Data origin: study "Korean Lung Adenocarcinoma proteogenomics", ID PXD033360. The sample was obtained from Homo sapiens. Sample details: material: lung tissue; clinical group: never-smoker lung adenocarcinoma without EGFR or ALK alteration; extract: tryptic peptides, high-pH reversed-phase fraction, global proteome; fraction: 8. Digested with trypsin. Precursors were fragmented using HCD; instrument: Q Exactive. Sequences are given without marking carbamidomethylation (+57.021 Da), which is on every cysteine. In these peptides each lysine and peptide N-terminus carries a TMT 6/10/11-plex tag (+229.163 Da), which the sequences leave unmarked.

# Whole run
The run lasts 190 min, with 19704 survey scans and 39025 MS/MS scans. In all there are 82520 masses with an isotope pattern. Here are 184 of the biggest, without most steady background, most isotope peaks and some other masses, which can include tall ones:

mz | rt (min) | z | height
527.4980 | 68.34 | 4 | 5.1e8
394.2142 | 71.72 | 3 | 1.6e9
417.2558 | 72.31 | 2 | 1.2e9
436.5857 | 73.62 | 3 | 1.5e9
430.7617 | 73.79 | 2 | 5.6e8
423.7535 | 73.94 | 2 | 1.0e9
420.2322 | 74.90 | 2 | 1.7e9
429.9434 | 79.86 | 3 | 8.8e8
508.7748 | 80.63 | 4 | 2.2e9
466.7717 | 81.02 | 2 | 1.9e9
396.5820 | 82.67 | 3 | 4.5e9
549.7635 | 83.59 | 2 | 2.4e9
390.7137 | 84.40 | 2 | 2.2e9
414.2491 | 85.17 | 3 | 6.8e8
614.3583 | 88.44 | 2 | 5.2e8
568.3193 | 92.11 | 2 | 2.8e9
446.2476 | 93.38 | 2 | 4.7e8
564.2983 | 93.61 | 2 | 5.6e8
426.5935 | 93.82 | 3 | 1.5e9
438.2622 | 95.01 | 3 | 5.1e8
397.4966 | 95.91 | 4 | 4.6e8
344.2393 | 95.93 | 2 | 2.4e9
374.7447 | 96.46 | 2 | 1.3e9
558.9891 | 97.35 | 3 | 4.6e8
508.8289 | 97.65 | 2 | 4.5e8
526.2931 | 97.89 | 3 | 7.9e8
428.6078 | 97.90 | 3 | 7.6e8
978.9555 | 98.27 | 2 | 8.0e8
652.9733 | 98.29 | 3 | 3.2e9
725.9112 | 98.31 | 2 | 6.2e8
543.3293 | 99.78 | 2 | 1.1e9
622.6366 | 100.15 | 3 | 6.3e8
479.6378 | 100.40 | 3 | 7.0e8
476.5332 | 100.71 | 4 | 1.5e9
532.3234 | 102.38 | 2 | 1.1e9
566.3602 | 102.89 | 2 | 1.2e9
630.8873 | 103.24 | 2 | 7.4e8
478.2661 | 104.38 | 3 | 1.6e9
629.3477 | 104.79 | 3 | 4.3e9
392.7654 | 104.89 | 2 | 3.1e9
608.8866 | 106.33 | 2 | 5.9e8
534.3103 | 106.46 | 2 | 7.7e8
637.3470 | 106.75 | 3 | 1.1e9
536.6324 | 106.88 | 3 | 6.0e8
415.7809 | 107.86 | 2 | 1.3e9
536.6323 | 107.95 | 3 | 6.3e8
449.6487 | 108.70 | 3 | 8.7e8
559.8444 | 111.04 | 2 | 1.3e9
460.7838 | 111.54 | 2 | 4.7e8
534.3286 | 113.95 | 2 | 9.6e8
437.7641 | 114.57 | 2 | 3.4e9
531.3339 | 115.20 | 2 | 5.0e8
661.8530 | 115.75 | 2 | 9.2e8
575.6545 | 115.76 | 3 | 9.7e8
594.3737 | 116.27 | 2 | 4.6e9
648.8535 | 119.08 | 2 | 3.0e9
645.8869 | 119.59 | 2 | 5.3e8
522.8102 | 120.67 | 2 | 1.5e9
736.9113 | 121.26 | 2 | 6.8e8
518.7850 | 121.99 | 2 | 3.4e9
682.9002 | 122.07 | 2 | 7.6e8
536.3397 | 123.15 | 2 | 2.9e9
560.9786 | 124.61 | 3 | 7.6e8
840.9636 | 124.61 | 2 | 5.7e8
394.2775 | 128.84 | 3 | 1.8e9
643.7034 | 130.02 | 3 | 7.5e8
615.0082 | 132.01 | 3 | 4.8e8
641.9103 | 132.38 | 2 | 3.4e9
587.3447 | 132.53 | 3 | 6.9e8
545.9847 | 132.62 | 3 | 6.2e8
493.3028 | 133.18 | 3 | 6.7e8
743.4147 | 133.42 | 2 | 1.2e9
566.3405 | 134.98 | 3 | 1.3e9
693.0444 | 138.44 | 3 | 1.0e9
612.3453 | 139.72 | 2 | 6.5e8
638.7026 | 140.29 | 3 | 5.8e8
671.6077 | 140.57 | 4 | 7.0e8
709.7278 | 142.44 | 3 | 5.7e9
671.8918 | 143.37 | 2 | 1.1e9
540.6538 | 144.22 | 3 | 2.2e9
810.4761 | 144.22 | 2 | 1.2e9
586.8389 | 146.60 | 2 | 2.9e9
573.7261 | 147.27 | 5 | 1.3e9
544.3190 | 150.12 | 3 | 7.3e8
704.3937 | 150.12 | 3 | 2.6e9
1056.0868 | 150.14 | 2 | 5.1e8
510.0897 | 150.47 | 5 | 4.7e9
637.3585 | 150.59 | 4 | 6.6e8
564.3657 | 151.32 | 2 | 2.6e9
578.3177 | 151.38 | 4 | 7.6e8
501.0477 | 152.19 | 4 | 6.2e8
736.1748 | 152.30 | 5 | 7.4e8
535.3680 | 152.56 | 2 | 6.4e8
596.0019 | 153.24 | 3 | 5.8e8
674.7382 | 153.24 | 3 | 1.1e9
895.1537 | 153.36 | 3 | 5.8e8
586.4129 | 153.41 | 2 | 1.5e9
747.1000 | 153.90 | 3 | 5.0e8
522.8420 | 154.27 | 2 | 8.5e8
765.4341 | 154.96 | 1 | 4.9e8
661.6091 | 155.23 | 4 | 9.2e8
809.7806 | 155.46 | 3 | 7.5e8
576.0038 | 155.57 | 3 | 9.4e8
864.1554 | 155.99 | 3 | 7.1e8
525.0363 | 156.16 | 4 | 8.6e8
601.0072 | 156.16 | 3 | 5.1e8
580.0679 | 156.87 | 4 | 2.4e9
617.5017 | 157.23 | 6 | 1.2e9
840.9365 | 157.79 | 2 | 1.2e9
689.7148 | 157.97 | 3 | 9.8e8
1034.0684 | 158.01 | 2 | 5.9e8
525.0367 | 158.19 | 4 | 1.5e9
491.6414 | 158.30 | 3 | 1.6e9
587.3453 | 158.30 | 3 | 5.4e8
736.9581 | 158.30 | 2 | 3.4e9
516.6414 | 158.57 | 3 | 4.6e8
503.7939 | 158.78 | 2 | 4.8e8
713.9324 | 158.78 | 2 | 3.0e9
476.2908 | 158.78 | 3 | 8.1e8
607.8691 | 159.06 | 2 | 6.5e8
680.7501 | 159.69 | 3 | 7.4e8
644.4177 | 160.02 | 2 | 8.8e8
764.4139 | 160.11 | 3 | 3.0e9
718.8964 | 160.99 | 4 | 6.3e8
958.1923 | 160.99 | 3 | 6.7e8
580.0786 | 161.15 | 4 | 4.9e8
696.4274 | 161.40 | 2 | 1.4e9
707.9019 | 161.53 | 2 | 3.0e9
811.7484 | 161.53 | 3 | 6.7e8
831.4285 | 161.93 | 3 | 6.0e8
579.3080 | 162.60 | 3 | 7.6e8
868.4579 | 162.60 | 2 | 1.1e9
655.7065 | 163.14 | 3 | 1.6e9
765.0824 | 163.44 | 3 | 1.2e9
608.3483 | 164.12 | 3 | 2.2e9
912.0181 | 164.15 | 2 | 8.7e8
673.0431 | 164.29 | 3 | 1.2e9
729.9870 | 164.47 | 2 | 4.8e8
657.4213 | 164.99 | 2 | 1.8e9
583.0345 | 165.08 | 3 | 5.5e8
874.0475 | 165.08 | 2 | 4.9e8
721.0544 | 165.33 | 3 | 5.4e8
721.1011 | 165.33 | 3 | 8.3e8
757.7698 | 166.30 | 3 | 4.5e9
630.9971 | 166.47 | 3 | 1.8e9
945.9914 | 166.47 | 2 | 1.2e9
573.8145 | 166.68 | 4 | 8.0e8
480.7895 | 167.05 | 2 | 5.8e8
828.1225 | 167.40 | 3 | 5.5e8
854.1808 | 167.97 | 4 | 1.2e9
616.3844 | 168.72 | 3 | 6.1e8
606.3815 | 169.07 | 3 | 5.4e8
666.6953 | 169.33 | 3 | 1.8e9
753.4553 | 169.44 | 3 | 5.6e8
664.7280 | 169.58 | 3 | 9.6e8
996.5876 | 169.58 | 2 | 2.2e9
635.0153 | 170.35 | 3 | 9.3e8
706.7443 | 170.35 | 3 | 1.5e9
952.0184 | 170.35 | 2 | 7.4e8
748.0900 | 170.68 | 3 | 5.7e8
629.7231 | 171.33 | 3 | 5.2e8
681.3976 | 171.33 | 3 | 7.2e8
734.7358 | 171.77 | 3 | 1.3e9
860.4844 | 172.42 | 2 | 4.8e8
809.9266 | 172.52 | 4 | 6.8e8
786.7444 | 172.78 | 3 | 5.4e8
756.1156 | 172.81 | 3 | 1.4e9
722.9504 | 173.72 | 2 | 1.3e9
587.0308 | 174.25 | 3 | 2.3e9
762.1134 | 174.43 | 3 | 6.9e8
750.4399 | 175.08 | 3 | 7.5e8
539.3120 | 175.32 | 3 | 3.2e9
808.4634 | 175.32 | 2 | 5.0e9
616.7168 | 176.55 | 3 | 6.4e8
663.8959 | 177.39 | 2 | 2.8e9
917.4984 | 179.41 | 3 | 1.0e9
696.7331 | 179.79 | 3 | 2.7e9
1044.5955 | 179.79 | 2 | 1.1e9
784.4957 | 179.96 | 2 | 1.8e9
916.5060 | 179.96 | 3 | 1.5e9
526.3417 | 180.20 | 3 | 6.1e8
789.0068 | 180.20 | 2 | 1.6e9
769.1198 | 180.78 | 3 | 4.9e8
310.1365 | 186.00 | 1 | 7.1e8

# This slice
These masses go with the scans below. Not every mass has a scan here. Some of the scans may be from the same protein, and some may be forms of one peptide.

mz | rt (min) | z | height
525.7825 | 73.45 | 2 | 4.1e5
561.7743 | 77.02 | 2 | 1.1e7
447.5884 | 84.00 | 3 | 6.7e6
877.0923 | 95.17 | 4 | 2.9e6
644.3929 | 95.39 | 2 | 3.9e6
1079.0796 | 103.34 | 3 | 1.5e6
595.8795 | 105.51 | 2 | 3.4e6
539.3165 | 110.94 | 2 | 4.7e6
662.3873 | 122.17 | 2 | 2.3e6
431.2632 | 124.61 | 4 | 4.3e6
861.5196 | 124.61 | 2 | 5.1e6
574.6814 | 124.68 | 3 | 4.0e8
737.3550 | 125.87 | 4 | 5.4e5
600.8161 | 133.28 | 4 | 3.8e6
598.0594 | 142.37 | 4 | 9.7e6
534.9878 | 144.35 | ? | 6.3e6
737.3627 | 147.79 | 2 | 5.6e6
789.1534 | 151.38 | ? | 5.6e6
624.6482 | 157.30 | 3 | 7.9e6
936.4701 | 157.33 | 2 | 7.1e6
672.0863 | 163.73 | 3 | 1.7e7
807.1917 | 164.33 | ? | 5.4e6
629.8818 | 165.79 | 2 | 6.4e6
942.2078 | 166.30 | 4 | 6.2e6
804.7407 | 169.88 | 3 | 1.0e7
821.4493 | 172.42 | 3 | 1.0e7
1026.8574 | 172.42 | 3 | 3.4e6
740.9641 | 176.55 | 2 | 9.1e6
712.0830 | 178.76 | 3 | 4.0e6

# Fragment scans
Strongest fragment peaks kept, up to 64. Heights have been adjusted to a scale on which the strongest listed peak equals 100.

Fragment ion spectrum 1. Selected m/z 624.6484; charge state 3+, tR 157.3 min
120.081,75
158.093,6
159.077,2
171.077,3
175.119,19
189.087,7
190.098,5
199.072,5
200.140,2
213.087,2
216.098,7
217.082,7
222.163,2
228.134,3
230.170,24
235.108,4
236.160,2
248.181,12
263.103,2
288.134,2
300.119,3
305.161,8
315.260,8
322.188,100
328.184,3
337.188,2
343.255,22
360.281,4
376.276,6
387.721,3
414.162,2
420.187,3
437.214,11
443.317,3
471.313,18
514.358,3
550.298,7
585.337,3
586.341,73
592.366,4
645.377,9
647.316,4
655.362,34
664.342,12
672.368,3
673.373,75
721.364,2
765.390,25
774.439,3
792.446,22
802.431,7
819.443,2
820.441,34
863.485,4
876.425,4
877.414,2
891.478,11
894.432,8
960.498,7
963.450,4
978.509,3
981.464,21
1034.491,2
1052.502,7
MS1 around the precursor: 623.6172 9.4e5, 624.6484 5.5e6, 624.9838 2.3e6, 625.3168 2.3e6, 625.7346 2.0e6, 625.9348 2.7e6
Leading candidate: LQDSFASETNLDFR [near certain]
From: Nuclear pore complex protein Nup205 (NUP205, Q92621)
Interpreted peaks:
m/z 175.119: y1
m/z 322.188: y2
m/z 437.214: y3
m/z 550.298: y4
m/z 664.342: y5
m/z 765.390: y6
m/z 894.432: y7
m/z 981.464: y8
m/z 1052.502: y9
m/z 343.255: b1
m/z 471.313: b2
m/z 586.341: b3
m/z 673.373: b4
m/z 820.441: b5
m/z 891.478: b6
m/z 978.509: b7
m/z 158.093: y1-NH3
m/z 305.161: y2-NH3
m/z 420.187: y3-NH3
m/z 647.316: y5-NH3
m/z 876.425: y7-H2O
m/z 877.414: y7-NH3
m/z 963.450: y8-H2O
m/z 1034.491: y9-H2O
m/z 655.362: b4-H2O
m/z 802.431: b5-H2O
m/z 960.498: b7-H2O
m/z 315.260: a1
m/z 443.317: a2
m/z 645.377: a4
m/z 792.446: a5
m/z 863.485: a6
m/z 159.077: AS internal
m/z 189.087: SE-CO internal
m/z 199.072: SE-H2O internal
m/z 200.140: NL-CO internal
m/z 216.098: TN internal
m/z 217.082: SE internal
m/z 228.134: NL internal
m/z 235.108: SF internal
m/z 263.103: DF internal
m/z 120.081: F immonium
m/z 230.170: tag ion

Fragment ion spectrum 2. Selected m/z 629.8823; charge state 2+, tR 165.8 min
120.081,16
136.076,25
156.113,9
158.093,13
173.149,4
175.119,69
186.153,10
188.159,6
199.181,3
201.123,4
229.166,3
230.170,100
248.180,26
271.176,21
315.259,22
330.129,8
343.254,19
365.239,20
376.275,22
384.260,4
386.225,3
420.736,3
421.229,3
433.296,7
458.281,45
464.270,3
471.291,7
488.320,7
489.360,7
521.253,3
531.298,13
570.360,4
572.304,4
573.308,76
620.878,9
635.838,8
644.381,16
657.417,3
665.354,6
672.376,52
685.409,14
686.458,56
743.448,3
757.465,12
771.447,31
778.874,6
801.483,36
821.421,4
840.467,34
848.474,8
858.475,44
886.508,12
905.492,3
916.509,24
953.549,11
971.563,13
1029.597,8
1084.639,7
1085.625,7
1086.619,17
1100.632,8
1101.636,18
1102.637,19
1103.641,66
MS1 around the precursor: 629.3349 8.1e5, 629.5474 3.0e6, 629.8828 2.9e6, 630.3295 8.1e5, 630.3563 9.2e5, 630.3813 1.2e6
Leading candidate: IDDVVSLIR [near certain]
From: Complement component C9 (C9, P02748)
Interpreted peaks:
m/z 175.119: y1
m/z 488.320: y4
m/z 686.458: y6
m/z 801.483: y7
m/z 916.509: y8
m/z 343.254: b1
m/z 458.281: b2
m/z 573.308: b3
m/z 672.376: b4
m/z 771.447: b5
m/z 858.475: b6
m/z 971.563: b7
m/z 1084.639: b8
m/z 158.093: y1-NH3
m/z 271.176: y2-NH3
m/z 384.260: y3-NH3
m/z 471.291: y4-NH3
m/z 570.360: y5-NH3
m/z 840.467: b6-H2O
m/z 953.549: b7-H2O
m/z 315.259: a1
m/z 644.381: a4
m/z 743.448: a5
m/z 620.878: precursor-H2O^2
m/z 201.123: SL internal
m/z 330.129: DDV internal
m/z 230.170: tag ion

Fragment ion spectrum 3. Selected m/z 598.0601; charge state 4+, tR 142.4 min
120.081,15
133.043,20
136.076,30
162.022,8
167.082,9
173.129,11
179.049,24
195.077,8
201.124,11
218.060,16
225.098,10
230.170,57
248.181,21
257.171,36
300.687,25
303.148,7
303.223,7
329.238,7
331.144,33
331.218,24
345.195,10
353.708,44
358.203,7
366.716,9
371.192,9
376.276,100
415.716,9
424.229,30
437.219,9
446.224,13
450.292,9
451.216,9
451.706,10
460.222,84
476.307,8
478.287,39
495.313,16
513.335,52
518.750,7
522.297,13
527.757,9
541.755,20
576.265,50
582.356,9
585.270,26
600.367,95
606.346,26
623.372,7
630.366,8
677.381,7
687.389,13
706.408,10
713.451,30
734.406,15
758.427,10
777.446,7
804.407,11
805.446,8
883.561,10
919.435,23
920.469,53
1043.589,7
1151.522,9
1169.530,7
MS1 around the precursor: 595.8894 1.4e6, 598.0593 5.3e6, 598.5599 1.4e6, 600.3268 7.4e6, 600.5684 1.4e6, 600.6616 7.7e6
Leading candidate: TFQM(ox)DDYSLCGLISHK [very likely]
From: von Willebrand factor A domain-containing protein 5A (VWA5A, O00534)
Interpreted peaks:
m/z 376.276: y1
m/z 513.335: y2
m/z 257.171: y2^2
m/z 600.367: y3
m/z 300.687: y3^2
m/z 713.451: y4
m/z 883.561: y6
m/z 1043.589: y7
m/z 522.297: y7^2
m/z 331.218: b1
m/z 478.287: b2
m/z 606.346: b3
m/z 582.356: y3-H2O
m/z 804.407: b5-CH4SO
m/z 919.435: b6-CH4SO
m/z 1169.530: b8-CH4SO
m/z 303.223: a1
m/z 450.292: a2
m/z 331.144: LCG internal
m/z 120.081: F immonium
m/z 133.043: C(cam) immonium
m/z 136.076: Y immonium
m/z 230.170: tag ion

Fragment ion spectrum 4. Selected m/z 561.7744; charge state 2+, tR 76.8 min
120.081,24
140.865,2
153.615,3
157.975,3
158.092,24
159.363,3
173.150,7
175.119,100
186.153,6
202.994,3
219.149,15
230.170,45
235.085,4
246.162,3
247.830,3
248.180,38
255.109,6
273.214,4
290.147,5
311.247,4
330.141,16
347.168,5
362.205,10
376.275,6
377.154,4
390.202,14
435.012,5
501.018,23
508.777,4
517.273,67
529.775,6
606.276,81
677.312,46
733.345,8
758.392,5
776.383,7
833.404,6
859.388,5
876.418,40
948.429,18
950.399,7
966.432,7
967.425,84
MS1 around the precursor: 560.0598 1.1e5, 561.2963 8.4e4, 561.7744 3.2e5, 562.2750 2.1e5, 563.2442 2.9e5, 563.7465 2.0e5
Leading candidate: CTDAVGDR [near certain]
From: Complement component C9 (C9, P02748)
Interpreted peaks:
m/z 175.119: y1
m/z 290.147: y2
m/z 347.168: y3
m/z 517.273: y5
m/z 733.345: y7
m/z 390.202: b1
m/z 606.276: b3
m/z 677.312: b4
m/z 776.383: b5
m/z 833.404: b6
m/z 948.429: b7
m/z 158.092: y1-NH3
m/z 330.141: y3-NH3
m/z 362.205: a1
m/z 230.170: tag ion

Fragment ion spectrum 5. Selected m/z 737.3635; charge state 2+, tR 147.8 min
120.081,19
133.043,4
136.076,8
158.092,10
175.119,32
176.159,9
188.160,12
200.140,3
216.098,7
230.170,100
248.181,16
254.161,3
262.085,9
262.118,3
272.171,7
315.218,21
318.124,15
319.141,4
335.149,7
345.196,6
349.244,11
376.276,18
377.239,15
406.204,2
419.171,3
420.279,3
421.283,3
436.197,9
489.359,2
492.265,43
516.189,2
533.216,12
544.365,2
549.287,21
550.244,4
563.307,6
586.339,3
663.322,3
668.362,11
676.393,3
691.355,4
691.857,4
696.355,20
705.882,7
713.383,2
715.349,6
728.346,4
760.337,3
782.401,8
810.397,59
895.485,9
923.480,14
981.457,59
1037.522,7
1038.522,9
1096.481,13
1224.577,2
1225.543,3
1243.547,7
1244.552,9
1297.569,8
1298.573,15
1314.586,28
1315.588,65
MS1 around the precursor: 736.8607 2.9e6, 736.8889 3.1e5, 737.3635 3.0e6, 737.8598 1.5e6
Leading candidate: FDGFNINTCR selected as M+1 [near certain]
From: Calpain-8 (CAPN8, A6NHC0)
Interpreted peaks:
m/z 175.119: y1
m/z 335.149: y2
m/z 436.197: y3
m/z 550.244: y4
m/z 663.322: y5
m/z 981.457: y8
m/z 1096.481: y9
m/z 377.239: b1
m/z 492.265: b2
m/z 549.287: b3
m/z 696.355: b4
m/z 810.397: b5
m/z 923.480: b6
m/z 1037.522: b7
m/z 158.092: y1-NH3
m/z 318.124: y2-NH3
m/z 419.171: y3-NH3
m/z 533.216: y4-NH3
m/z 760.337: y6-NH3
m/z 349.244: a1
m/z 668.362: a4
m/z 782.401: a5
m/z 895.485: a6
m/z 728.346: precursor-NH3^2
m/z 216.098: NT internal
m/z 262.085: TC internal
m/z 262.118: FN internal
m/z 319.141: GFN internal
m/z 120.081: F immonium
m/z 133.043: C(cam) immonium
m/z 230.170: tag ion
m/z 1038.522: b7 iso1

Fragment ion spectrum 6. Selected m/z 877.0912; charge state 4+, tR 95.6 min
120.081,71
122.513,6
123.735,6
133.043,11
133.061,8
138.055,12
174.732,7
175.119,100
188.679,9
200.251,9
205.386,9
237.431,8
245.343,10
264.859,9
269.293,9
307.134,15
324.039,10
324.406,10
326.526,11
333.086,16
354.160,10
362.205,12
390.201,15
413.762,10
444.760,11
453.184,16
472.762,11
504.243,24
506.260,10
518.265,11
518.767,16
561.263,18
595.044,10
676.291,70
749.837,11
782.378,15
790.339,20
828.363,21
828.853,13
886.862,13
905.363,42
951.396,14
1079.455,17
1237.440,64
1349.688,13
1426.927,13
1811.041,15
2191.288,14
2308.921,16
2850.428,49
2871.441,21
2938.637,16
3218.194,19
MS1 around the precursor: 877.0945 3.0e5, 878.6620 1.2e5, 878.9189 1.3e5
Leading candidate: CNGDNDCGDFSDEDDCESEPRPPCRDR selected as M+2 [very likely]
From: Complement component C9 (C9, P02748)
Interpreted peaks:
m/z 175.119: y1
m/z 390.201: b1
m/z 504.243: b2
m/z 561.263: b3
m/z 676.291: b4
m/z 790.339: b5
m/z 905.363: b6
m/z 1237.440: b9
m/z 782.378: y6-H2O
m/z 518.265: y8-H2O^2
m/z 828.853: y13-NH3^2
m/z 362.205: a1
m/z 333.086: DCG internal
m/z 120.081: F immonium
m/z 133.043: C(cam) immonium
m/z 518.767: y8-H2O^2 iso1

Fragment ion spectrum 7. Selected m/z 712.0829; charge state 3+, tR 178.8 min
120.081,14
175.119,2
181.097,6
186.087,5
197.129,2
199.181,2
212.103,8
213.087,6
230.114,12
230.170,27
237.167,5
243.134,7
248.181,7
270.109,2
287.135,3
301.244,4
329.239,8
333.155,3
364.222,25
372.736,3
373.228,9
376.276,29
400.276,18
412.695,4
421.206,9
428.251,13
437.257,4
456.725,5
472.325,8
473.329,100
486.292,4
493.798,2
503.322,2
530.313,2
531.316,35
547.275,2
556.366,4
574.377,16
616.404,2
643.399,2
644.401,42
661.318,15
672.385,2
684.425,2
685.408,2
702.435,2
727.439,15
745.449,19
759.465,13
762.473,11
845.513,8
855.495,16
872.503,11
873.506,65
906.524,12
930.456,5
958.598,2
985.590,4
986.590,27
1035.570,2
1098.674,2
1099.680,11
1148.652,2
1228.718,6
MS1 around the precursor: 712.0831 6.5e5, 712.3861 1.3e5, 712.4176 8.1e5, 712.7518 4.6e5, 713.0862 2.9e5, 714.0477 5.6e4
Leading candidate: VAMLTQILEFGQTPK [near certain]
From: Protein FAN (NSMAF, Q92636)
Interpreted peaks:
m/z 376.276: y1
m/z 473.329: y2
m/z 237.167: y2^2
m/z 574.377: y3
m/z 702.435: y4
m/z 906.524: y6
m/z 1035.570: y7
m/z 1148.652: y8
m/z 329.239: b1
m/z 400.276: b2
m/z 531.316: b3
m/z 644.401: b4
m/z 745.449: b5
m/z 873.506: b6
m/z 986.590: b7
m/z 1099.680: b8
m/z 1228.718: b9
m/z 556.366: y3-H2O
m/z 684.425: y4-H2O
m/z 685.408: y4-NH3
m/z 727.439: b5-H2O
m/z 855.495: b6-H2O
m/z 301.244: a1
m/z 503.322: a3
m/z 616.404: a4
m/z 845.513: a6
m/z 958.598: a7
m/z 186.087: GQ internal
m/z 212.103: TQ-H2O internal
m/z 230.114: TQ internal
m/z 243.134: LE internal
m/z 287.135: GQT internal
m/z 333.155: FGQ internal
m/z 120.081: F immonium
m/z 230.170: tag ion

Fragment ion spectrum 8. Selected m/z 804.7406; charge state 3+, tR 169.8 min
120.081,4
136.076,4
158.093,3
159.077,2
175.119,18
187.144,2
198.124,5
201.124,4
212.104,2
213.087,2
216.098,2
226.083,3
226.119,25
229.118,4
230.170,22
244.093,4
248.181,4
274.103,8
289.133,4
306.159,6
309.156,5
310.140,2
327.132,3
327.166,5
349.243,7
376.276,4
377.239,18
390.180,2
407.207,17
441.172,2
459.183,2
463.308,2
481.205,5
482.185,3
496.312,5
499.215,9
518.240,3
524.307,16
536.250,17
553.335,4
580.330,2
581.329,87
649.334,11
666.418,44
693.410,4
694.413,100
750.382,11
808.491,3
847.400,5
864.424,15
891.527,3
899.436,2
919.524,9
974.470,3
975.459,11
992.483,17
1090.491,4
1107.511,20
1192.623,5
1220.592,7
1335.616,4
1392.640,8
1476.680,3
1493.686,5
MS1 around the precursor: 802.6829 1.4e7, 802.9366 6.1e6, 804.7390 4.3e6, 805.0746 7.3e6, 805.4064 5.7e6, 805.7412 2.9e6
Leading candidate: FFGLPQTGDLDQNTIETMR [near certain]
From: 72 kDa type IV collagenase (MMP2, P08253)
Interpreted peaks:
m/z 175.119: y1
m/z 306.159: y2
m/z 407.207: y3
m/z 536.250: y4
m/z 649.334: y5
m/z 750.382: y6
m/z 864.424: y7
m/z 992.483: y8
m/z 1107.511: y9
m/z 1220.592: y10
m/z 1335.616: y11
m/z 1392.640: y12
m/z 1493.686: y13
m/z 377.239: b1
m/z 524.307: b2
m/z 581.329: b3
m/z 694.413: b4
m/z 919.524: b6
m/z 1192.623: b9
m/z 158.093: y1-NH3
m/z 289.133: y2-NH3
m/z 390.180: y3-NH3
m/z 518.240: y4-H2O
m/z 847.400: y7-NH3
m/z 974.470: y8-H2O
m/z 975.459: y8-NH3
m/z 1090.491: y9-NH3
m/z 349.243: a1
m/z 496.312: a2
m/z 553.335: a3
m/z 666.418: a4
m/z 891.527: a6
m/z 159.077: TG internal
m/z 198.124: PQ-CO internal
m/z 201.124: DL-CO internal
m/z 216.098: NT internal
m/z 226.119: PQ internal
m/z 229.118: DL internal
m/z 244.093: DQ internal
m/z 274.103: TGD internal
m/z 309.156: PQT-H2O internal
m/z 327.166: PQT internal
m/z 459.183: DQNT internal
m/z 499.215: PQTGD internal
m/z 120.081: F immonium
m/z 230.170: tag ion

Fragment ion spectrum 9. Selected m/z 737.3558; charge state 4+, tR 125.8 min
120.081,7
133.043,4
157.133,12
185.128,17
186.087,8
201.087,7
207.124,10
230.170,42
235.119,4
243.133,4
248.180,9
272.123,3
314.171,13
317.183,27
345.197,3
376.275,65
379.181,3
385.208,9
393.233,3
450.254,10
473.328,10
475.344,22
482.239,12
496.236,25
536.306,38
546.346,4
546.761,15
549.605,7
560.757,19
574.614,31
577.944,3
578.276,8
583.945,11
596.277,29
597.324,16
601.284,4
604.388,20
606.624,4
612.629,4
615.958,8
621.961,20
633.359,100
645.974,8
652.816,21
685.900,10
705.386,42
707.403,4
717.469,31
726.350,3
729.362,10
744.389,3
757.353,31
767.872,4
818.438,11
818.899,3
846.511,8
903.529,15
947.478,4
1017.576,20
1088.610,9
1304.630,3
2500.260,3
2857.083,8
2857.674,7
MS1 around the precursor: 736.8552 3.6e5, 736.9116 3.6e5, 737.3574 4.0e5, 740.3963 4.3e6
Leading candidate: YGFCPHEALFTM(ox)GGNAEGQPCK selected as M+1 [very likely]
From: 72 kDa type IV collagenase (MMP2, P08253)
Interpreted peaks:
m/z 376.275: y1
m/z 536.306: y2
m/z 633.359: y3
m/z 317.183: y3^2
m/z 818.438: y5
m/z 947.478: y6
m/z 393.233: b1
m/z 450.254: b2
m/z 597.324: b3
m/z 757.353: b4
m/z 496.236: b6^2
m/z 560.757: b7^2
m/z 596.277: b8^2
m/z 1304.630: b9
m/z 652.816: b9^2
m/z 726.350: b10^2
m/z 744.389: y4-NH3
m/z 767.872: b11-H2O^2
m/z 729.362: a4
m/z 157.133: AL-CO internal
m/z 185.128: AL internal
m/z 186.087: NA internal
m/z 201.087: EA internal
m/z 207.124: PH-CO internal
m/z 235.119: PH internal
m/z 314.171: EAL internal
m/z 120.081: F immonium
m/z 133.043: C(cam) immonium
m/z 230.170: tag ion

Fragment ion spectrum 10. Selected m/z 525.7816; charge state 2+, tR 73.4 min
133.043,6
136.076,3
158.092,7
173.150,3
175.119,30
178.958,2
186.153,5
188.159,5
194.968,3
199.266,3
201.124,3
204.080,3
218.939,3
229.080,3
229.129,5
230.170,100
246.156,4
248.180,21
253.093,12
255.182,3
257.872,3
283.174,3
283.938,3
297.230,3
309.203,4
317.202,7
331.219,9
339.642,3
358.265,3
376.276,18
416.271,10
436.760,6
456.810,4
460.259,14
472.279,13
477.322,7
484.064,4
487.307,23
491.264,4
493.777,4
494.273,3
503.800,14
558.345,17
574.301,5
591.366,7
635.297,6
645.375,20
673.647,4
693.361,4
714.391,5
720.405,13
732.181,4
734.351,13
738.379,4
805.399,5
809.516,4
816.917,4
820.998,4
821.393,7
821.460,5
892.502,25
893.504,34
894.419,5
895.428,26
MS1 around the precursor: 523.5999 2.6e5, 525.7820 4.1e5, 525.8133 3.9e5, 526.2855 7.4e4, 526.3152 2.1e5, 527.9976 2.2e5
Leading candidate: SVAASCAR [near certain]
From: Microfibrillar-associated protein 2 (MFAP2, P55001)
Interpreted peaks:
m/z 175.119: y1
m/z 246.156: y2
m/z 635.297: y6
m/z 317.202: b1
m/z 416.271: b2
m/z 487.307: b3
m/z 558.345: b4
m/z 645.375: b5
m/z 805.399: b6
m/z 158.092: y1-NH3
m/z 229.129: y2-NH3
m/z 133.043: C(cam) immonium
m/z 230.170: tag ion

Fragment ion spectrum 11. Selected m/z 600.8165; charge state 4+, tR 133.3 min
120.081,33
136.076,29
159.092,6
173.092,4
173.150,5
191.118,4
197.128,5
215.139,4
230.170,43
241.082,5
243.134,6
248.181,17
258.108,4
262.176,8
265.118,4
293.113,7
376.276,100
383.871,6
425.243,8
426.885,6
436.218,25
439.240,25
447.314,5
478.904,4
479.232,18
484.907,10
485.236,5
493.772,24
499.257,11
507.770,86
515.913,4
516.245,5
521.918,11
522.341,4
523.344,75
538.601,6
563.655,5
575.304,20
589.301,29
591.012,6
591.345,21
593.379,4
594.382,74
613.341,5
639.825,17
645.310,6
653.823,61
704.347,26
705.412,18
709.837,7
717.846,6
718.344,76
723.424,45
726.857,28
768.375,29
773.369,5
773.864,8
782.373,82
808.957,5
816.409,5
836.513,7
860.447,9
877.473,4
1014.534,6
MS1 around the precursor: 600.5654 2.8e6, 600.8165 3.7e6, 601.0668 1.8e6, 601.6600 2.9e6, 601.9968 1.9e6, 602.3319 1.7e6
Leading candidate: NFRTEHYEEQIEAFK selected as M+1 [near certain]
From: Complement component C9 (C9, P02748)
Interpreted peaks:
m/z 376.276: y1
m/z 523.344: y2
m/z 262.176: y2^2
m/z 594.382: y3
m/z 723.424: y4
m/z 836.513: y5
m/z 877.473: b5
m/z 439.240: b5^2
m/z 1014.534: b6
m/z 507.770: b6^2
m/z 589.301: b7^2
m/z 653.823: b8^2
m/z 436.218: b8^3
m/z 718.344: b9^2
m/z 479.232: b9^3
m/z 782.373: b10^2
m/z 521.918: b10^3
m/z 705.412: y4-H2O
m/z 860.447: b5-NH3
m/z 499.257: b6-NH3^2
m/z 645.310: b8-NH3^2
m/z 709.837: b9-NH3^2
m/z 773.369: b10-H2O^2
m/z 773.864: b10-NH3^2
m/z 215.139: IE-CO internal
m/z 243.134: IE internal
m/z 258.108: EQ internal
m/z 265.118: YE-CO internal
m/z 293.113: YE internal
m/z 120.081: F immonium
m/z 136.076: Y immonium
m/z 230.170: tag ion

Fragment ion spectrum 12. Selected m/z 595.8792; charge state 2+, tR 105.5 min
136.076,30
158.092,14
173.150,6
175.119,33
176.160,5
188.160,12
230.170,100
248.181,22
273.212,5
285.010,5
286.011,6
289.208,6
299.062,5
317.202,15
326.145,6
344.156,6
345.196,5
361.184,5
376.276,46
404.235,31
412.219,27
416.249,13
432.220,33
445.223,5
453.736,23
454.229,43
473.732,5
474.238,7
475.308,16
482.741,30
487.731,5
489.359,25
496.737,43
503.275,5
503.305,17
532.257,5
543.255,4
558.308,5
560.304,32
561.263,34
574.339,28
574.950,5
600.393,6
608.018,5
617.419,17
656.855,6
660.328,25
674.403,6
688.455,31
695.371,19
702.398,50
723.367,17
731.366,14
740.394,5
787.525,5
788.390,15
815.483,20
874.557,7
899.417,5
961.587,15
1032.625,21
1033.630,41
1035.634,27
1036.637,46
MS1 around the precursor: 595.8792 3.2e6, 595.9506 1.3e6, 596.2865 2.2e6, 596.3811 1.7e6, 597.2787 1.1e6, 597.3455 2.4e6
Leading candidate: SSVAQIK [very likely]
Interpreted peaks:
m/z 376.276: y1
m/z 489.359: y2
m/z 617.419: y3
m/z 688.455: y4
m/z 787.525: y5
m/z 874.557: y6
m/z 317.202: b1
m/z 404.235: b2
m/z 503.305: b3
m/z 574.339: b4
m/z 702.398: b5
m/z 815.483: b6
m/z 600.393: y3-NH3
m/z 289.208: a1
m/z 475.308: a3
m/z 674.403: a5
m/z 230.170: tag ion

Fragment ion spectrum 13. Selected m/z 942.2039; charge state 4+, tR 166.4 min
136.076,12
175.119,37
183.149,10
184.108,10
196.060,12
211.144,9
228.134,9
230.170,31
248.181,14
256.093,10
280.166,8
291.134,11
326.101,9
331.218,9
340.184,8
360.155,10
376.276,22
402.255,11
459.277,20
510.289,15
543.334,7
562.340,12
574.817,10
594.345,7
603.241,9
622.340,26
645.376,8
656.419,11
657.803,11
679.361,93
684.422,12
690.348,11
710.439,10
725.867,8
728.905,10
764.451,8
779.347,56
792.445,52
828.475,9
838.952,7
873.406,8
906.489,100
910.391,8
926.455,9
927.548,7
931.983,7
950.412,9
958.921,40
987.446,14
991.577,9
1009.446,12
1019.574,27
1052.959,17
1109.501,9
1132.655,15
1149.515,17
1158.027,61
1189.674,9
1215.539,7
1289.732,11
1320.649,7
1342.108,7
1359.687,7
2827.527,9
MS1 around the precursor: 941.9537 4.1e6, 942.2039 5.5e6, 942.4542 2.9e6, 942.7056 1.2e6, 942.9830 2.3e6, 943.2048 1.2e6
Leading candidate: TAGYGINILGM(ox)DPLSTPFDNEFYNGLCNRDR [near certain]
From: Complement component C9 (C9, P02748)
Interpreted peaks:
m/z 175.119: y1
m/z 657.803: y10^2
m/z 779.347: y12^2
m/z 910.391: y14^2
m/z 958.921: y15^2
m/z 1009.446: y16^2
m/z 1052.959: y17^2
m/z 1109.501: y18^2
m/z 1158.027: y19^2
m/z 1215.539: y20^2
m/z 331.218: b1
m/z 402.255: b2
m/z 459.277: b3
m/z 622.340: b4
m/z 679.361: b5
m/z 792.445: b6
m/z 906.489: b7
m/z 1019.574: b8
m/z 1132.655: b9
m/z 1189.674: b10
m/z 873.406: y7-NH3
m/z 987.446: y8-NH3
m/z 1149.515: y9-H2O
m/z 950.412: y15-NH3^2
m/z 594.345: a4
m/z 764.451: a6
m/z 991.577: a8
m/z 183.149: PL-CO internal
m/z 211.144: PL internal
m/z 228.134: IN internal
m/z 360.155: PFD internal
m/z 603.241: PFDNE internal
m/z 136.076: Y immonium
m/z 230.170: tag ion

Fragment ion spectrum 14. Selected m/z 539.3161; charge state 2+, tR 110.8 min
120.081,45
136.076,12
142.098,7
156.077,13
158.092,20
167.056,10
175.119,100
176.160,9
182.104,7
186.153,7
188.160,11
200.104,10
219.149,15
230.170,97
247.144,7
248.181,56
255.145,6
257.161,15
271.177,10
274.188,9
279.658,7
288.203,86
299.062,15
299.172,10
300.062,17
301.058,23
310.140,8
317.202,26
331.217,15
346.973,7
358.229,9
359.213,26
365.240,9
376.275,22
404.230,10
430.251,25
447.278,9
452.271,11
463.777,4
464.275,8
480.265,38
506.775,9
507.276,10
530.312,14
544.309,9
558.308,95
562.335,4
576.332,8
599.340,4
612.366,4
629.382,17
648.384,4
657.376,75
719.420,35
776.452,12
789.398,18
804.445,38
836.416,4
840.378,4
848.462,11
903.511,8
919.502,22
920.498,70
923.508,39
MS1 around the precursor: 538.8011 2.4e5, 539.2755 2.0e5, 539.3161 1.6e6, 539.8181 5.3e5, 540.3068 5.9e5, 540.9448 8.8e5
Leading candidate: EAQVFVR [near certain]
From: Protein unc-13 homolog D (UNC13D, Q70J99)
Interpreted peaks:
m/z 175.119: y1
m/z 274.188: y2
m/z 648.384: y5
m/z 719.420: y6
m/z 359.213: b1
m/z 430.251: b2
m/z 558.308: b3
m/z 657.376: b4
m/z 804.445: b5
m/z 903.511: b6
m/z 158.092: y1-NH3
m/z 257.161: y2-NH3
m/z 404.230: y3-NH3
m/z 331.217: a1
m/z 629.382: a4
m/z 776.452: a5
m/z 530.312: precursor-H2O^2
m/z 299.172: AQV internal
m/z 120.081: F immonium
m/z 230.170: tag ion

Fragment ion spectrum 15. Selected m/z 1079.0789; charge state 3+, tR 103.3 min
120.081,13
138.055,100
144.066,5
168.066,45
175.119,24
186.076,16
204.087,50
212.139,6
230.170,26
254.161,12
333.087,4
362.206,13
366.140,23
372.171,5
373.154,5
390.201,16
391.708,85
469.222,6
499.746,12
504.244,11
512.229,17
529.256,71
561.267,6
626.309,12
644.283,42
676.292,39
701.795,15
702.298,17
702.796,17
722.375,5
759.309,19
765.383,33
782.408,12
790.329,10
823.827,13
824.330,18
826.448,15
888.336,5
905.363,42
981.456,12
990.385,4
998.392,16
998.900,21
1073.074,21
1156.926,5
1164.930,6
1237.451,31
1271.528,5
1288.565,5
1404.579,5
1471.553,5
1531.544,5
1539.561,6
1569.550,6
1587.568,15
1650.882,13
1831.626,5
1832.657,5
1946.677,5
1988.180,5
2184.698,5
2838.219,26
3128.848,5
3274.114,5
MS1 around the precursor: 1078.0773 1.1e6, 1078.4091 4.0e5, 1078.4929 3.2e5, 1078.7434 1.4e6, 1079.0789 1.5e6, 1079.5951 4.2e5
Leading candidate: CNGDNDCGDFSDEDDCESEPRPPCR selected as M+3 [near certain]
From: Complement component C9 (C9, P02748)
Interpreted peaks:
m/z 175.119: y1
m/z 529.256: y4
m/z 782.408: y6
m/z 391.708: y6^2
m/z 499.746: y8^2
m/z 644.283: y10^2
m/z 701.795: y11^2
m/z 759.309: y12^2
m/z 823.827: y13^2
m/z 998.392: y16^2
m/z 390.201: b1
m/z 504.244: b2
m/z 561.267: b3
m/z 676.292: b4
m/z 790.329: b5
m/z 905.363: b6
m/z 1237.451: b9
m/z 1471.553: b11
m/z 512.229: y4-NH3
m/z 765.383: y6-NH3
m/z 981.456: y8-NH3
m/z 888.336: b6-NH3
m/z 1569.550: b12-NH3
m/z 362.206: a1
m/z 254.161: PR internal
m/z 333.087: DCG internal
m/z 120.081: F immonium
m/z 230.170: tag ion
m/z 702.298: y11^2 iso1
m/z 702.796: y11^2 iso2
m/z 824.330: y13^2 iso1
m/z 998.900: y16^2 iso1

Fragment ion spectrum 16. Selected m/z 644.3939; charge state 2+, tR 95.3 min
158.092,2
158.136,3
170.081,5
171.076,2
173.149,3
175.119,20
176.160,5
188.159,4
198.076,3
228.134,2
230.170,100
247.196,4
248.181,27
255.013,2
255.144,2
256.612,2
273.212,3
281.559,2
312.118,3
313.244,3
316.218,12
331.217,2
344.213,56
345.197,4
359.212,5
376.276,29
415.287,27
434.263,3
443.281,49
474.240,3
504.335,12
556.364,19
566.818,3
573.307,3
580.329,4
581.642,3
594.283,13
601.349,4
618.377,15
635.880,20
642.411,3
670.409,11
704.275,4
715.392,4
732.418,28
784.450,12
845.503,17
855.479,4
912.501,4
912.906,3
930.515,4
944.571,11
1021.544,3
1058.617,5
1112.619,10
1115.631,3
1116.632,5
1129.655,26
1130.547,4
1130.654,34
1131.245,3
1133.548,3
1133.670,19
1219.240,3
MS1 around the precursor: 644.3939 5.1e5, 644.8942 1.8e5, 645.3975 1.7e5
Leading candidate: NVINNQK [near certain]
From: Probable phospholipid-transporting ATPase IIA (ATP9A, O75110)
Interpreted peaks:
m/z 376.276: y1
m/z 504.335: y2
m/z 618.377: y3
m/z 732.418: y4
m/z 845.503: y5
m/z 944.571: y6
m/z 344.213: b1
m/z 443.281: b2
m/z 556.364: b3
m/z 670.409: b4
m/z 784.450: b5
m/z 912.501: b6
m/z 601.349: y3-NH3
m/z 715.392: y4-NH3
m/z 316.218: a1
m/z 415.287: a2
m/z 642.411: a4
m/z 635.880: precursor-NH3^2
m/z 228.134: IN internal
m/z 230.170: tag ion

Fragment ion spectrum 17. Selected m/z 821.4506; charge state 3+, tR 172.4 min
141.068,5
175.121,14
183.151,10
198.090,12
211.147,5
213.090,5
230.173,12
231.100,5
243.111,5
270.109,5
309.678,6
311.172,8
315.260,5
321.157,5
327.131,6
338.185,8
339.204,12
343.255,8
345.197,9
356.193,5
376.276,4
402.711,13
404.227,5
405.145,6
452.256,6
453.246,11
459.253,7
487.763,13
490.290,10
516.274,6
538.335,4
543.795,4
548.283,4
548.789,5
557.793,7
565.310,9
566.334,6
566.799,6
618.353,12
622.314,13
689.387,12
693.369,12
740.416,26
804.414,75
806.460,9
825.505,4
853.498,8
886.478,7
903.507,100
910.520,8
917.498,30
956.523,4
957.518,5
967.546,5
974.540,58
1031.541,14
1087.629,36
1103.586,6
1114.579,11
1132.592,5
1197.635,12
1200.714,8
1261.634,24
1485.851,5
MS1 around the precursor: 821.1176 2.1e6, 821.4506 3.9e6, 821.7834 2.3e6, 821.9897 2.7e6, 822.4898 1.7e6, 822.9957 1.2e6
Leading candidate: LM(ox)QADLGGTEILAPLQNIYR selected as M+1 [near certain]
From: von Willebrand factor A domain-containing protein 5A (VWA5A, O00534)
Interpreted peaks:
m/z 175.121: y1
m/z 338.185: y2
m/z 565.310: y4
m/z 693.369: y5
m/z 806.460: y6
m/z 903.507: y7
m/z 452.256: y7^2
m/z 974.540: y8
m/z 1087.629: y9
m/z 1200.714: y10
m/z 343.255: b1
m/z 490.290: b2
m/z 618.353: b3
m/z 689.387: b4
m/z 804.414: b5
m/z 917.498: b6
m/z 1031.541: b8
m/z 1132.592: b9
m/z 1261.634: b10
m/z 321.157: y2-NH3
m/z 548.283: y4-NH3
m/z 886.478: y7-NH3
m/z 957.518: y8-NH3
m/z 740.416: b5-CH4SO
m/z 853.498: b6-CH4SO
m/z 910.520: b7-CH4SO
m/z 967.546: b8-CH4SO
m/z 1114.579: b9-H2O
m/z 1197.635: b10-CH4SO
m/z 315.260: a1
m/z 183.151: PL-CO internal
m/z 211.147: PL internal
m/z 213.090: TE-H2O internal
m/z 231.100: TE internal
m/z 243.111: QN internal
m/z 339.204: PLQ internal
m/z 356.193: LQN internal
m/z 453.246: PLQN internal
m/z 566.334: PLQNI internal
m/z 230.173: tag ion

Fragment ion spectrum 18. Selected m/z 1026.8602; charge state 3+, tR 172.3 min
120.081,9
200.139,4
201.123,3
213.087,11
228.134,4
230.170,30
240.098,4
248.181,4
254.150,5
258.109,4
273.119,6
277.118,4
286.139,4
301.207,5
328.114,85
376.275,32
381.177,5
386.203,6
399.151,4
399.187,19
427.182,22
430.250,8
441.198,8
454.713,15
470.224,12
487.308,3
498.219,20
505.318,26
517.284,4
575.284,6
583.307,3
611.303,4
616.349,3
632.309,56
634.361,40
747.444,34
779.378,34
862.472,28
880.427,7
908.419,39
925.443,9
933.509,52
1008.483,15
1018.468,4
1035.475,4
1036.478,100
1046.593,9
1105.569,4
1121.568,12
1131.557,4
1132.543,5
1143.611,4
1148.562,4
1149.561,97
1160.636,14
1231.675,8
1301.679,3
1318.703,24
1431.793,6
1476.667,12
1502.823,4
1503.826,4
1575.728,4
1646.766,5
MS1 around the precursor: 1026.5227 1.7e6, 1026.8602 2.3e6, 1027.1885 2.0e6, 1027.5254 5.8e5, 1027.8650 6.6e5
Leading candidate: AESDFEQLPDDVAISANIADIEEK selected as M+1 [near certain]
From: Neutrophil cytosol factor 4 (NCF4, Q15080)
Interpreted peaks:
m/z 376.275: y1
m/z 505.318: y2
m/z 634.361: y3
m/z 747.444: y4
m/z 862.472: y5
m/z 933.509: y6
m/z 1046.593: y7
m/z 1160.636: y8
m/z 1231.675: y9
m/z 1318.703: y10
m/z 1431.793: y11
m/z 1502.823: y12
m/z 301.207: b1
m/z 430.250: b2
m/z 517.284: b3
m/z 632.309: b4
m/z 779.378: b5
m/z 908.419: b6
m/z 1036.478: b7
m/z 1149.561: b8
m/z 1476.667: b11
m/z 1575.728: b12
m/z 1646.766: b13
m/z 487.308: y2-H2O
m/z 616.349: y3-H2O
m/z 1143.611: y8-NH3
m/z 1301.679: y10-NH3
m/z 1018.468: b7-H2O
m/z 1131.557: b8-H2O
m/z 1132.543: b8-NH3
m/z 880.427: a6
m/z 1008.483: a7
m/z 1121.568: a8
m/z 200.139: NI-CO internal
m/z 201.123: IS internal
m/z 213.087: PD internal
m/z 228.134: NI internal
m/z 240.098: EQ-H2O internal
m/z 258.109: EQ internal
m/z 273.119: SAN internal
m/z 277.118: FE internal
m/z 286.139: DVA internal
m/z 328.114: PDD internal
m/z 386.203: ISAN internal
m/z 427.182: PDDV internal
m/z 441.198: LPDD internal
m/z 498.219: PDDVA internal
m/z 611.303: PDDVAI internal
m/z 120.081: F immonium
m/z 230.170: tag ion
m/z 1503.826: y12 iso1

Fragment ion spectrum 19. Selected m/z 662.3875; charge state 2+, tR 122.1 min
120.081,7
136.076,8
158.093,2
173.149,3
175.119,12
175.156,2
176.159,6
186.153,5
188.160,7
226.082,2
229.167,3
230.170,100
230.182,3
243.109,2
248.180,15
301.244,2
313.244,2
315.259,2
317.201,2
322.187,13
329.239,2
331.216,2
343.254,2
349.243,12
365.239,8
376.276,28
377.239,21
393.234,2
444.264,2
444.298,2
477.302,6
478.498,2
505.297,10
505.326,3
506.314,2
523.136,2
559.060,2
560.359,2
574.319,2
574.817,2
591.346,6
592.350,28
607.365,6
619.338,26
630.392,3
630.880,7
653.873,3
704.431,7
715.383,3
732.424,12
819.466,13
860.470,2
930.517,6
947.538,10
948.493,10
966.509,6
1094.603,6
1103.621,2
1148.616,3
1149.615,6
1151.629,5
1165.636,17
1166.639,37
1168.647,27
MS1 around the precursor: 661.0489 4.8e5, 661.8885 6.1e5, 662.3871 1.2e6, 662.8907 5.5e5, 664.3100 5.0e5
Leading candidate: FQNISEK [near certain]
From: Protein FAN (NSMAF, Q92636)
Interpreted peaks:
m/z 376.276: y1
m/z 592.350: y3
m/z 947.538: y6
m/z 377.239: b1
m/z 505.297: b2
m/z 619.338: b3
m/z 732.424: b4
m/z 948.493: b6
m/z 930.517: y6-NH3
m/z 349.243: a1
m/z 477.302: a2
m/z 591.346: a3
m/z 704.431: a4
m/z 653.873: precursor-NH3^2
m/z 120.081: F immonium
m/z 230.170: tag ion

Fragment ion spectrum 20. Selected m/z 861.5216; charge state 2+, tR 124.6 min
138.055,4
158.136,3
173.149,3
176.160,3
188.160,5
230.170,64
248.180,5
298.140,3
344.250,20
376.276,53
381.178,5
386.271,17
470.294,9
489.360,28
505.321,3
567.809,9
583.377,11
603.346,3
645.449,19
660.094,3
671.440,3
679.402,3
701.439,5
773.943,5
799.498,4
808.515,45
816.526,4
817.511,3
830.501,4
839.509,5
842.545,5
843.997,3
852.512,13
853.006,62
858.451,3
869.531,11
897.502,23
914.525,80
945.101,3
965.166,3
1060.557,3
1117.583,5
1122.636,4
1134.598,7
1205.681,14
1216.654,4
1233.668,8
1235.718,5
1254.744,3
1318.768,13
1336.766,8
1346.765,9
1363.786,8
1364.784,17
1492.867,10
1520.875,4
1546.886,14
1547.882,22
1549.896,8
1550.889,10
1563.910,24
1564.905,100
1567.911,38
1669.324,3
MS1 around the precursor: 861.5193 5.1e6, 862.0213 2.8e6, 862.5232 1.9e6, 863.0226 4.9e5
Leading candidate: RTIAQDYGVLK [near certain]
From: Peroxiredoxin-1 (PRDX1, Q06830)
Interpreted peaks:
m/z 376.276: y1
m/z 489.360: y2
m/z 645.449: y4
m/z 808.515: y5
m/z 1122.636: y8
m/z 1235.718: y9
m/z 1336.766: y10
m/z 386.271: b1
m/z 671.440: b4
m/z 799.498: b5
m/z 914.525: b6
m/z 567.809: b8^2
m/z 1233.668: b9
m/z 1346.765: b10
m/z 1318.768: y10-H2O
m/z 470.294: b2-NH3
m/z 583.377: b3-NH3
m/z 897.502: b6-NH3
m/z 1060.557: b7-NH3
m/z 1117.583: b8-NH3
m/z 1216.654: b9-NH3
m/z 1205.681: a9
m/z 852.512: precursor-H2O^2
m/z 853.006: precursor-NH3^2
m/z 230.170: tag ion

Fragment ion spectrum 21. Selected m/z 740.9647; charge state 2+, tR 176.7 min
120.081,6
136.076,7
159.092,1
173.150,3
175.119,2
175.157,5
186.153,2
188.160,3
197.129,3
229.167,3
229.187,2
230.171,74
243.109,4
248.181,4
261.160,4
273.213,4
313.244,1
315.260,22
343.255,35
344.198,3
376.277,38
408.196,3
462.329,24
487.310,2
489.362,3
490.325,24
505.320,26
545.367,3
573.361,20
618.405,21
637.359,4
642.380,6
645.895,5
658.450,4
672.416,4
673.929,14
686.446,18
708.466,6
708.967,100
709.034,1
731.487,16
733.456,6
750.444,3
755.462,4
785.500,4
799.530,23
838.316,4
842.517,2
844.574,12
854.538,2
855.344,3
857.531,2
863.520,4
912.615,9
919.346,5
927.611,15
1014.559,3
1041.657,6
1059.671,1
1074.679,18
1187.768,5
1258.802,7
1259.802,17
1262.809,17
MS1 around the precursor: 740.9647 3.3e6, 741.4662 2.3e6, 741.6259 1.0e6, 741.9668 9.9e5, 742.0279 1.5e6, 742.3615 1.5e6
Leading candidate: LFM(ox)LLLEK [near certain]
From: DNA damage-binding protein 1 (DDB1, Q16531)
Interpreted peaks:
m/z 376.277: y1
m/z 505.320: y2
m/z 618.405: y3
m/z 731.487: y4
m/z 844.574: y5
m/z 343.255: b1
m/z 490.325: b2
m/z 637.359: b3
m/z 750.444: b4
m/z 863.520: b5
m/z 487.310: y2-H2O
m/z 927.611: y6-CH4SO
m/z 1074.679: y7-CH4SO
m/z 573.361: b3-CH4SO
m/z 686.446: b4-CH4SO
m/z 799.530: b5-CH4SO
m/z 912.615: b6-CH4SO
m/z 1041.657: b7-CH4SO
m/z 315.260: a1
m/z 462.329: a2
m/z 708.967: precursor-CH4SO^2
m/z 408.196: FM(ox)L internal
m/z 120.081: F immonium
m/z 230.171: tag ion

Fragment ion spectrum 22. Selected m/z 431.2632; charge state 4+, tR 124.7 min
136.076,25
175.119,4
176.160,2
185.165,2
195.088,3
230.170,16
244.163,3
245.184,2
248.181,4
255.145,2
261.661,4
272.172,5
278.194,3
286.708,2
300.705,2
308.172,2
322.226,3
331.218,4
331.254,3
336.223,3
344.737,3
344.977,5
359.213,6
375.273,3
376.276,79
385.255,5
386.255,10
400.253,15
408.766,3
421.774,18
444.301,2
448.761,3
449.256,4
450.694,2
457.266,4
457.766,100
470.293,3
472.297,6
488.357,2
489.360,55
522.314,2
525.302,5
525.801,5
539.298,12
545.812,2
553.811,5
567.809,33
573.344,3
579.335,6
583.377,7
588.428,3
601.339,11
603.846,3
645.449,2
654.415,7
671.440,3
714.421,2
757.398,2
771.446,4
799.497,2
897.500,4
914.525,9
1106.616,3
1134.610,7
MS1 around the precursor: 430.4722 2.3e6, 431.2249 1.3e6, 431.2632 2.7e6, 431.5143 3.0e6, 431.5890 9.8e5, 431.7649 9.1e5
The same neutral mass as scan 20, at another charge and at about the same time. Recurring here: that scan's b4, b5, b6, b8^2, y1, y2 and y4.
Leading candidate: RTIAQDYGVLK [near certain]
From: Peroxiredoxin-1 (PRDX1, Q06830)
Interpreted peaks:
m/z 376.276: y1
m/z 489.360: y2
m/z 245.184: y2^2
m/z 588.428: y3
m/z 645.449: y4
m/z 244.163: b2^2
m/z 300.705: b3^2
m/z 671.440: b4
m/z 336.223: b4^2
m/z 799.497: b5
m/z 400.253: b5^2
m/z 914.525: b6
m/z 457.766: b6^2
m/z 539.298: b7^2
m/z 1134.610: b8
m/z 567.809: b8^2
m/z 470.293: b2-NH3
m/z 583.377: b3-NH3
m/z 654.415: b4-NH3
m/z 897.500: b6-NH3
m/z 448.761: b6-H2O^2
m/z 449.256: b6-NH3^2
m/z 1106.616: a8
m/z 136.076: Y immonium
m/z 230.170: tag ion
Probably co-isolated: ELELGHLPR, charge 3, m/z 431.59; its peaks: y1 175.119, y2 272.172, y3 385.255, b2 472.297, y4 522.314, y5 579.335, b3 601.339, b4 714.421, b5 771.446

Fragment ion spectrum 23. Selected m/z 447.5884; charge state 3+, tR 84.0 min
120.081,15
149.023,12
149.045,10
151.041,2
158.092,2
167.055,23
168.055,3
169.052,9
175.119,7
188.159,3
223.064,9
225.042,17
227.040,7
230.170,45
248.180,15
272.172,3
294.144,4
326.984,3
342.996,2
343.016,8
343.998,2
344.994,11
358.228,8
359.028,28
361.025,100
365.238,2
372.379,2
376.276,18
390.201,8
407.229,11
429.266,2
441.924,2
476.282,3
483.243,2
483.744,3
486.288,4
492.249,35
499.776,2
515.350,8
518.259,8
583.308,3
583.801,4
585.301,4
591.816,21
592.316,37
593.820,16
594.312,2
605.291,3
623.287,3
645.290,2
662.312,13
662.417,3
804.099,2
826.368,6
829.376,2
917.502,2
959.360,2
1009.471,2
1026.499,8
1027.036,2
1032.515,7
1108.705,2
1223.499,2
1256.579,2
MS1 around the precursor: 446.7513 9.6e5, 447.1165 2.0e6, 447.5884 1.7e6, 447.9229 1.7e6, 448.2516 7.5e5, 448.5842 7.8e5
Leading candidate: CQSGFRK [very likely]
From: von Willebrand factor A domain-containing protein 5A (VWA5A, O00534)
Interpreted peaks:
m/z 376.276: y1
m/z 476.282: y6^2
m/z 390.201: b1
m/z 518.259: b2
m/z 605.291: b3
m/z 662.312: b4
m/z 483.243: b6^2
m/z 515.350: y2-NH3
m/z 662.417: y3-NH3
m/z 645.290: b4-NH3
m/z 120.081: F immonium
m/z 230.170: tag ion

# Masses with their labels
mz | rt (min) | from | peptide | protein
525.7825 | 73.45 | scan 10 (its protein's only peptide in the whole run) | SVAASCAR | MFAP2 (rests on one peptide)
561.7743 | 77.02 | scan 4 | CTDAVGDR | C9
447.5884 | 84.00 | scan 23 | CQSGFRK | VWA5A
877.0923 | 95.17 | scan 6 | CNGDNDCGDFSDEDDCESEPRPPCRDR selected as M+2 | C9
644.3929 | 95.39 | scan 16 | NVINNQK | ATP9A
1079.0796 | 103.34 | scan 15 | CNGDNDCGDFSDEDDCESEPRPPCR selected as M+3 | C9
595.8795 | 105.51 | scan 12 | SSVAQIK | -
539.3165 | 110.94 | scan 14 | EAQVFVR | UNC13D
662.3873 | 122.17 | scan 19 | FQNISEK | NSMAF
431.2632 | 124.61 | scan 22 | RTIAQDYGVLK | PRDX1
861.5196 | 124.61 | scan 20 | RTIAQDYGVLK | PRDX1
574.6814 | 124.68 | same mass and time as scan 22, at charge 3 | RTIAQDYGVLK | PRDX1
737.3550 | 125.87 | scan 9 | YGFCPHEALFTM(ox)GGNAEGQPCK selected as M+1 | MMP2
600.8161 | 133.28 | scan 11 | NFRTEHYEEQIEAFK selected as M+1 | C9
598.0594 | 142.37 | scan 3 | TFQM(ox)DDYSLCGLISHK | VWA5A
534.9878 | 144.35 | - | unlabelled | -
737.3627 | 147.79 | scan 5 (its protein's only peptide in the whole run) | FDGFNINTCR selected as M+1 | CAPN8 (rests on one peptide)
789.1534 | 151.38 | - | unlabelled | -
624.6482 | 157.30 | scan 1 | LQDSFASETNLDFR | NUP205
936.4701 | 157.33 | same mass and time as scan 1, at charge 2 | LQDSFASETNLDFR | NUP205
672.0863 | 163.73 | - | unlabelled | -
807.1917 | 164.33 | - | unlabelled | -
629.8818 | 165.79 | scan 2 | IDDVVSLIR | C9
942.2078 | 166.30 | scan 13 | TAGYGINILGM(ox)DPLSTPFDNEFYNGLCNRDR | C9
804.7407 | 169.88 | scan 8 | FFGLPQTGDLDQNTIETMR | MMP2
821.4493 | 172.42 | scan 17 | LM(ox)QADLGGTEILAPLQNIYR selected as M+1 | VWA5A
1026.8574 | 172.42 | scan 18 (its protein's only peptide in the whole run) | AESDFEQLPDDVAISANIADIEEK selected as M+1 | NCF4 (rests on one peptide)
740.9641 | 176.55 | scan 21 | LFM(ox)LLLEK | DDB1
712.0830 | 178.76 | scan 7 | VAMLTQILEFGQTPK | NSMAF

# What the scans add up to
- Scans 2, 4, 6, 11, 13 and 15: 6 peptides of Complement component C9 (C9, P02748). These scans cover residues 78-85, 119-145, 155-185, 211-225 and 422-430 of its 559 residues.
- Scans 3, 17 and 23: 3 peptides of von Willebrand factor A domain-containing protein 5A (VWA5A, O00534). These scans cover residues 359-378, 624-630 and 654-669 of its 786 residues.
- Scans 7 and 19: 2 peptides of Protein FAN (NSMAF, Q92636). These scans cover residues 187-193 and 551-565 of its 917 residues.
- Scans 8 and 9: 2 peptides of 72 kDa type IV collagenase (MMP2, P08253). These scans cover residues 80-98 and 271-292 of its 660 residues.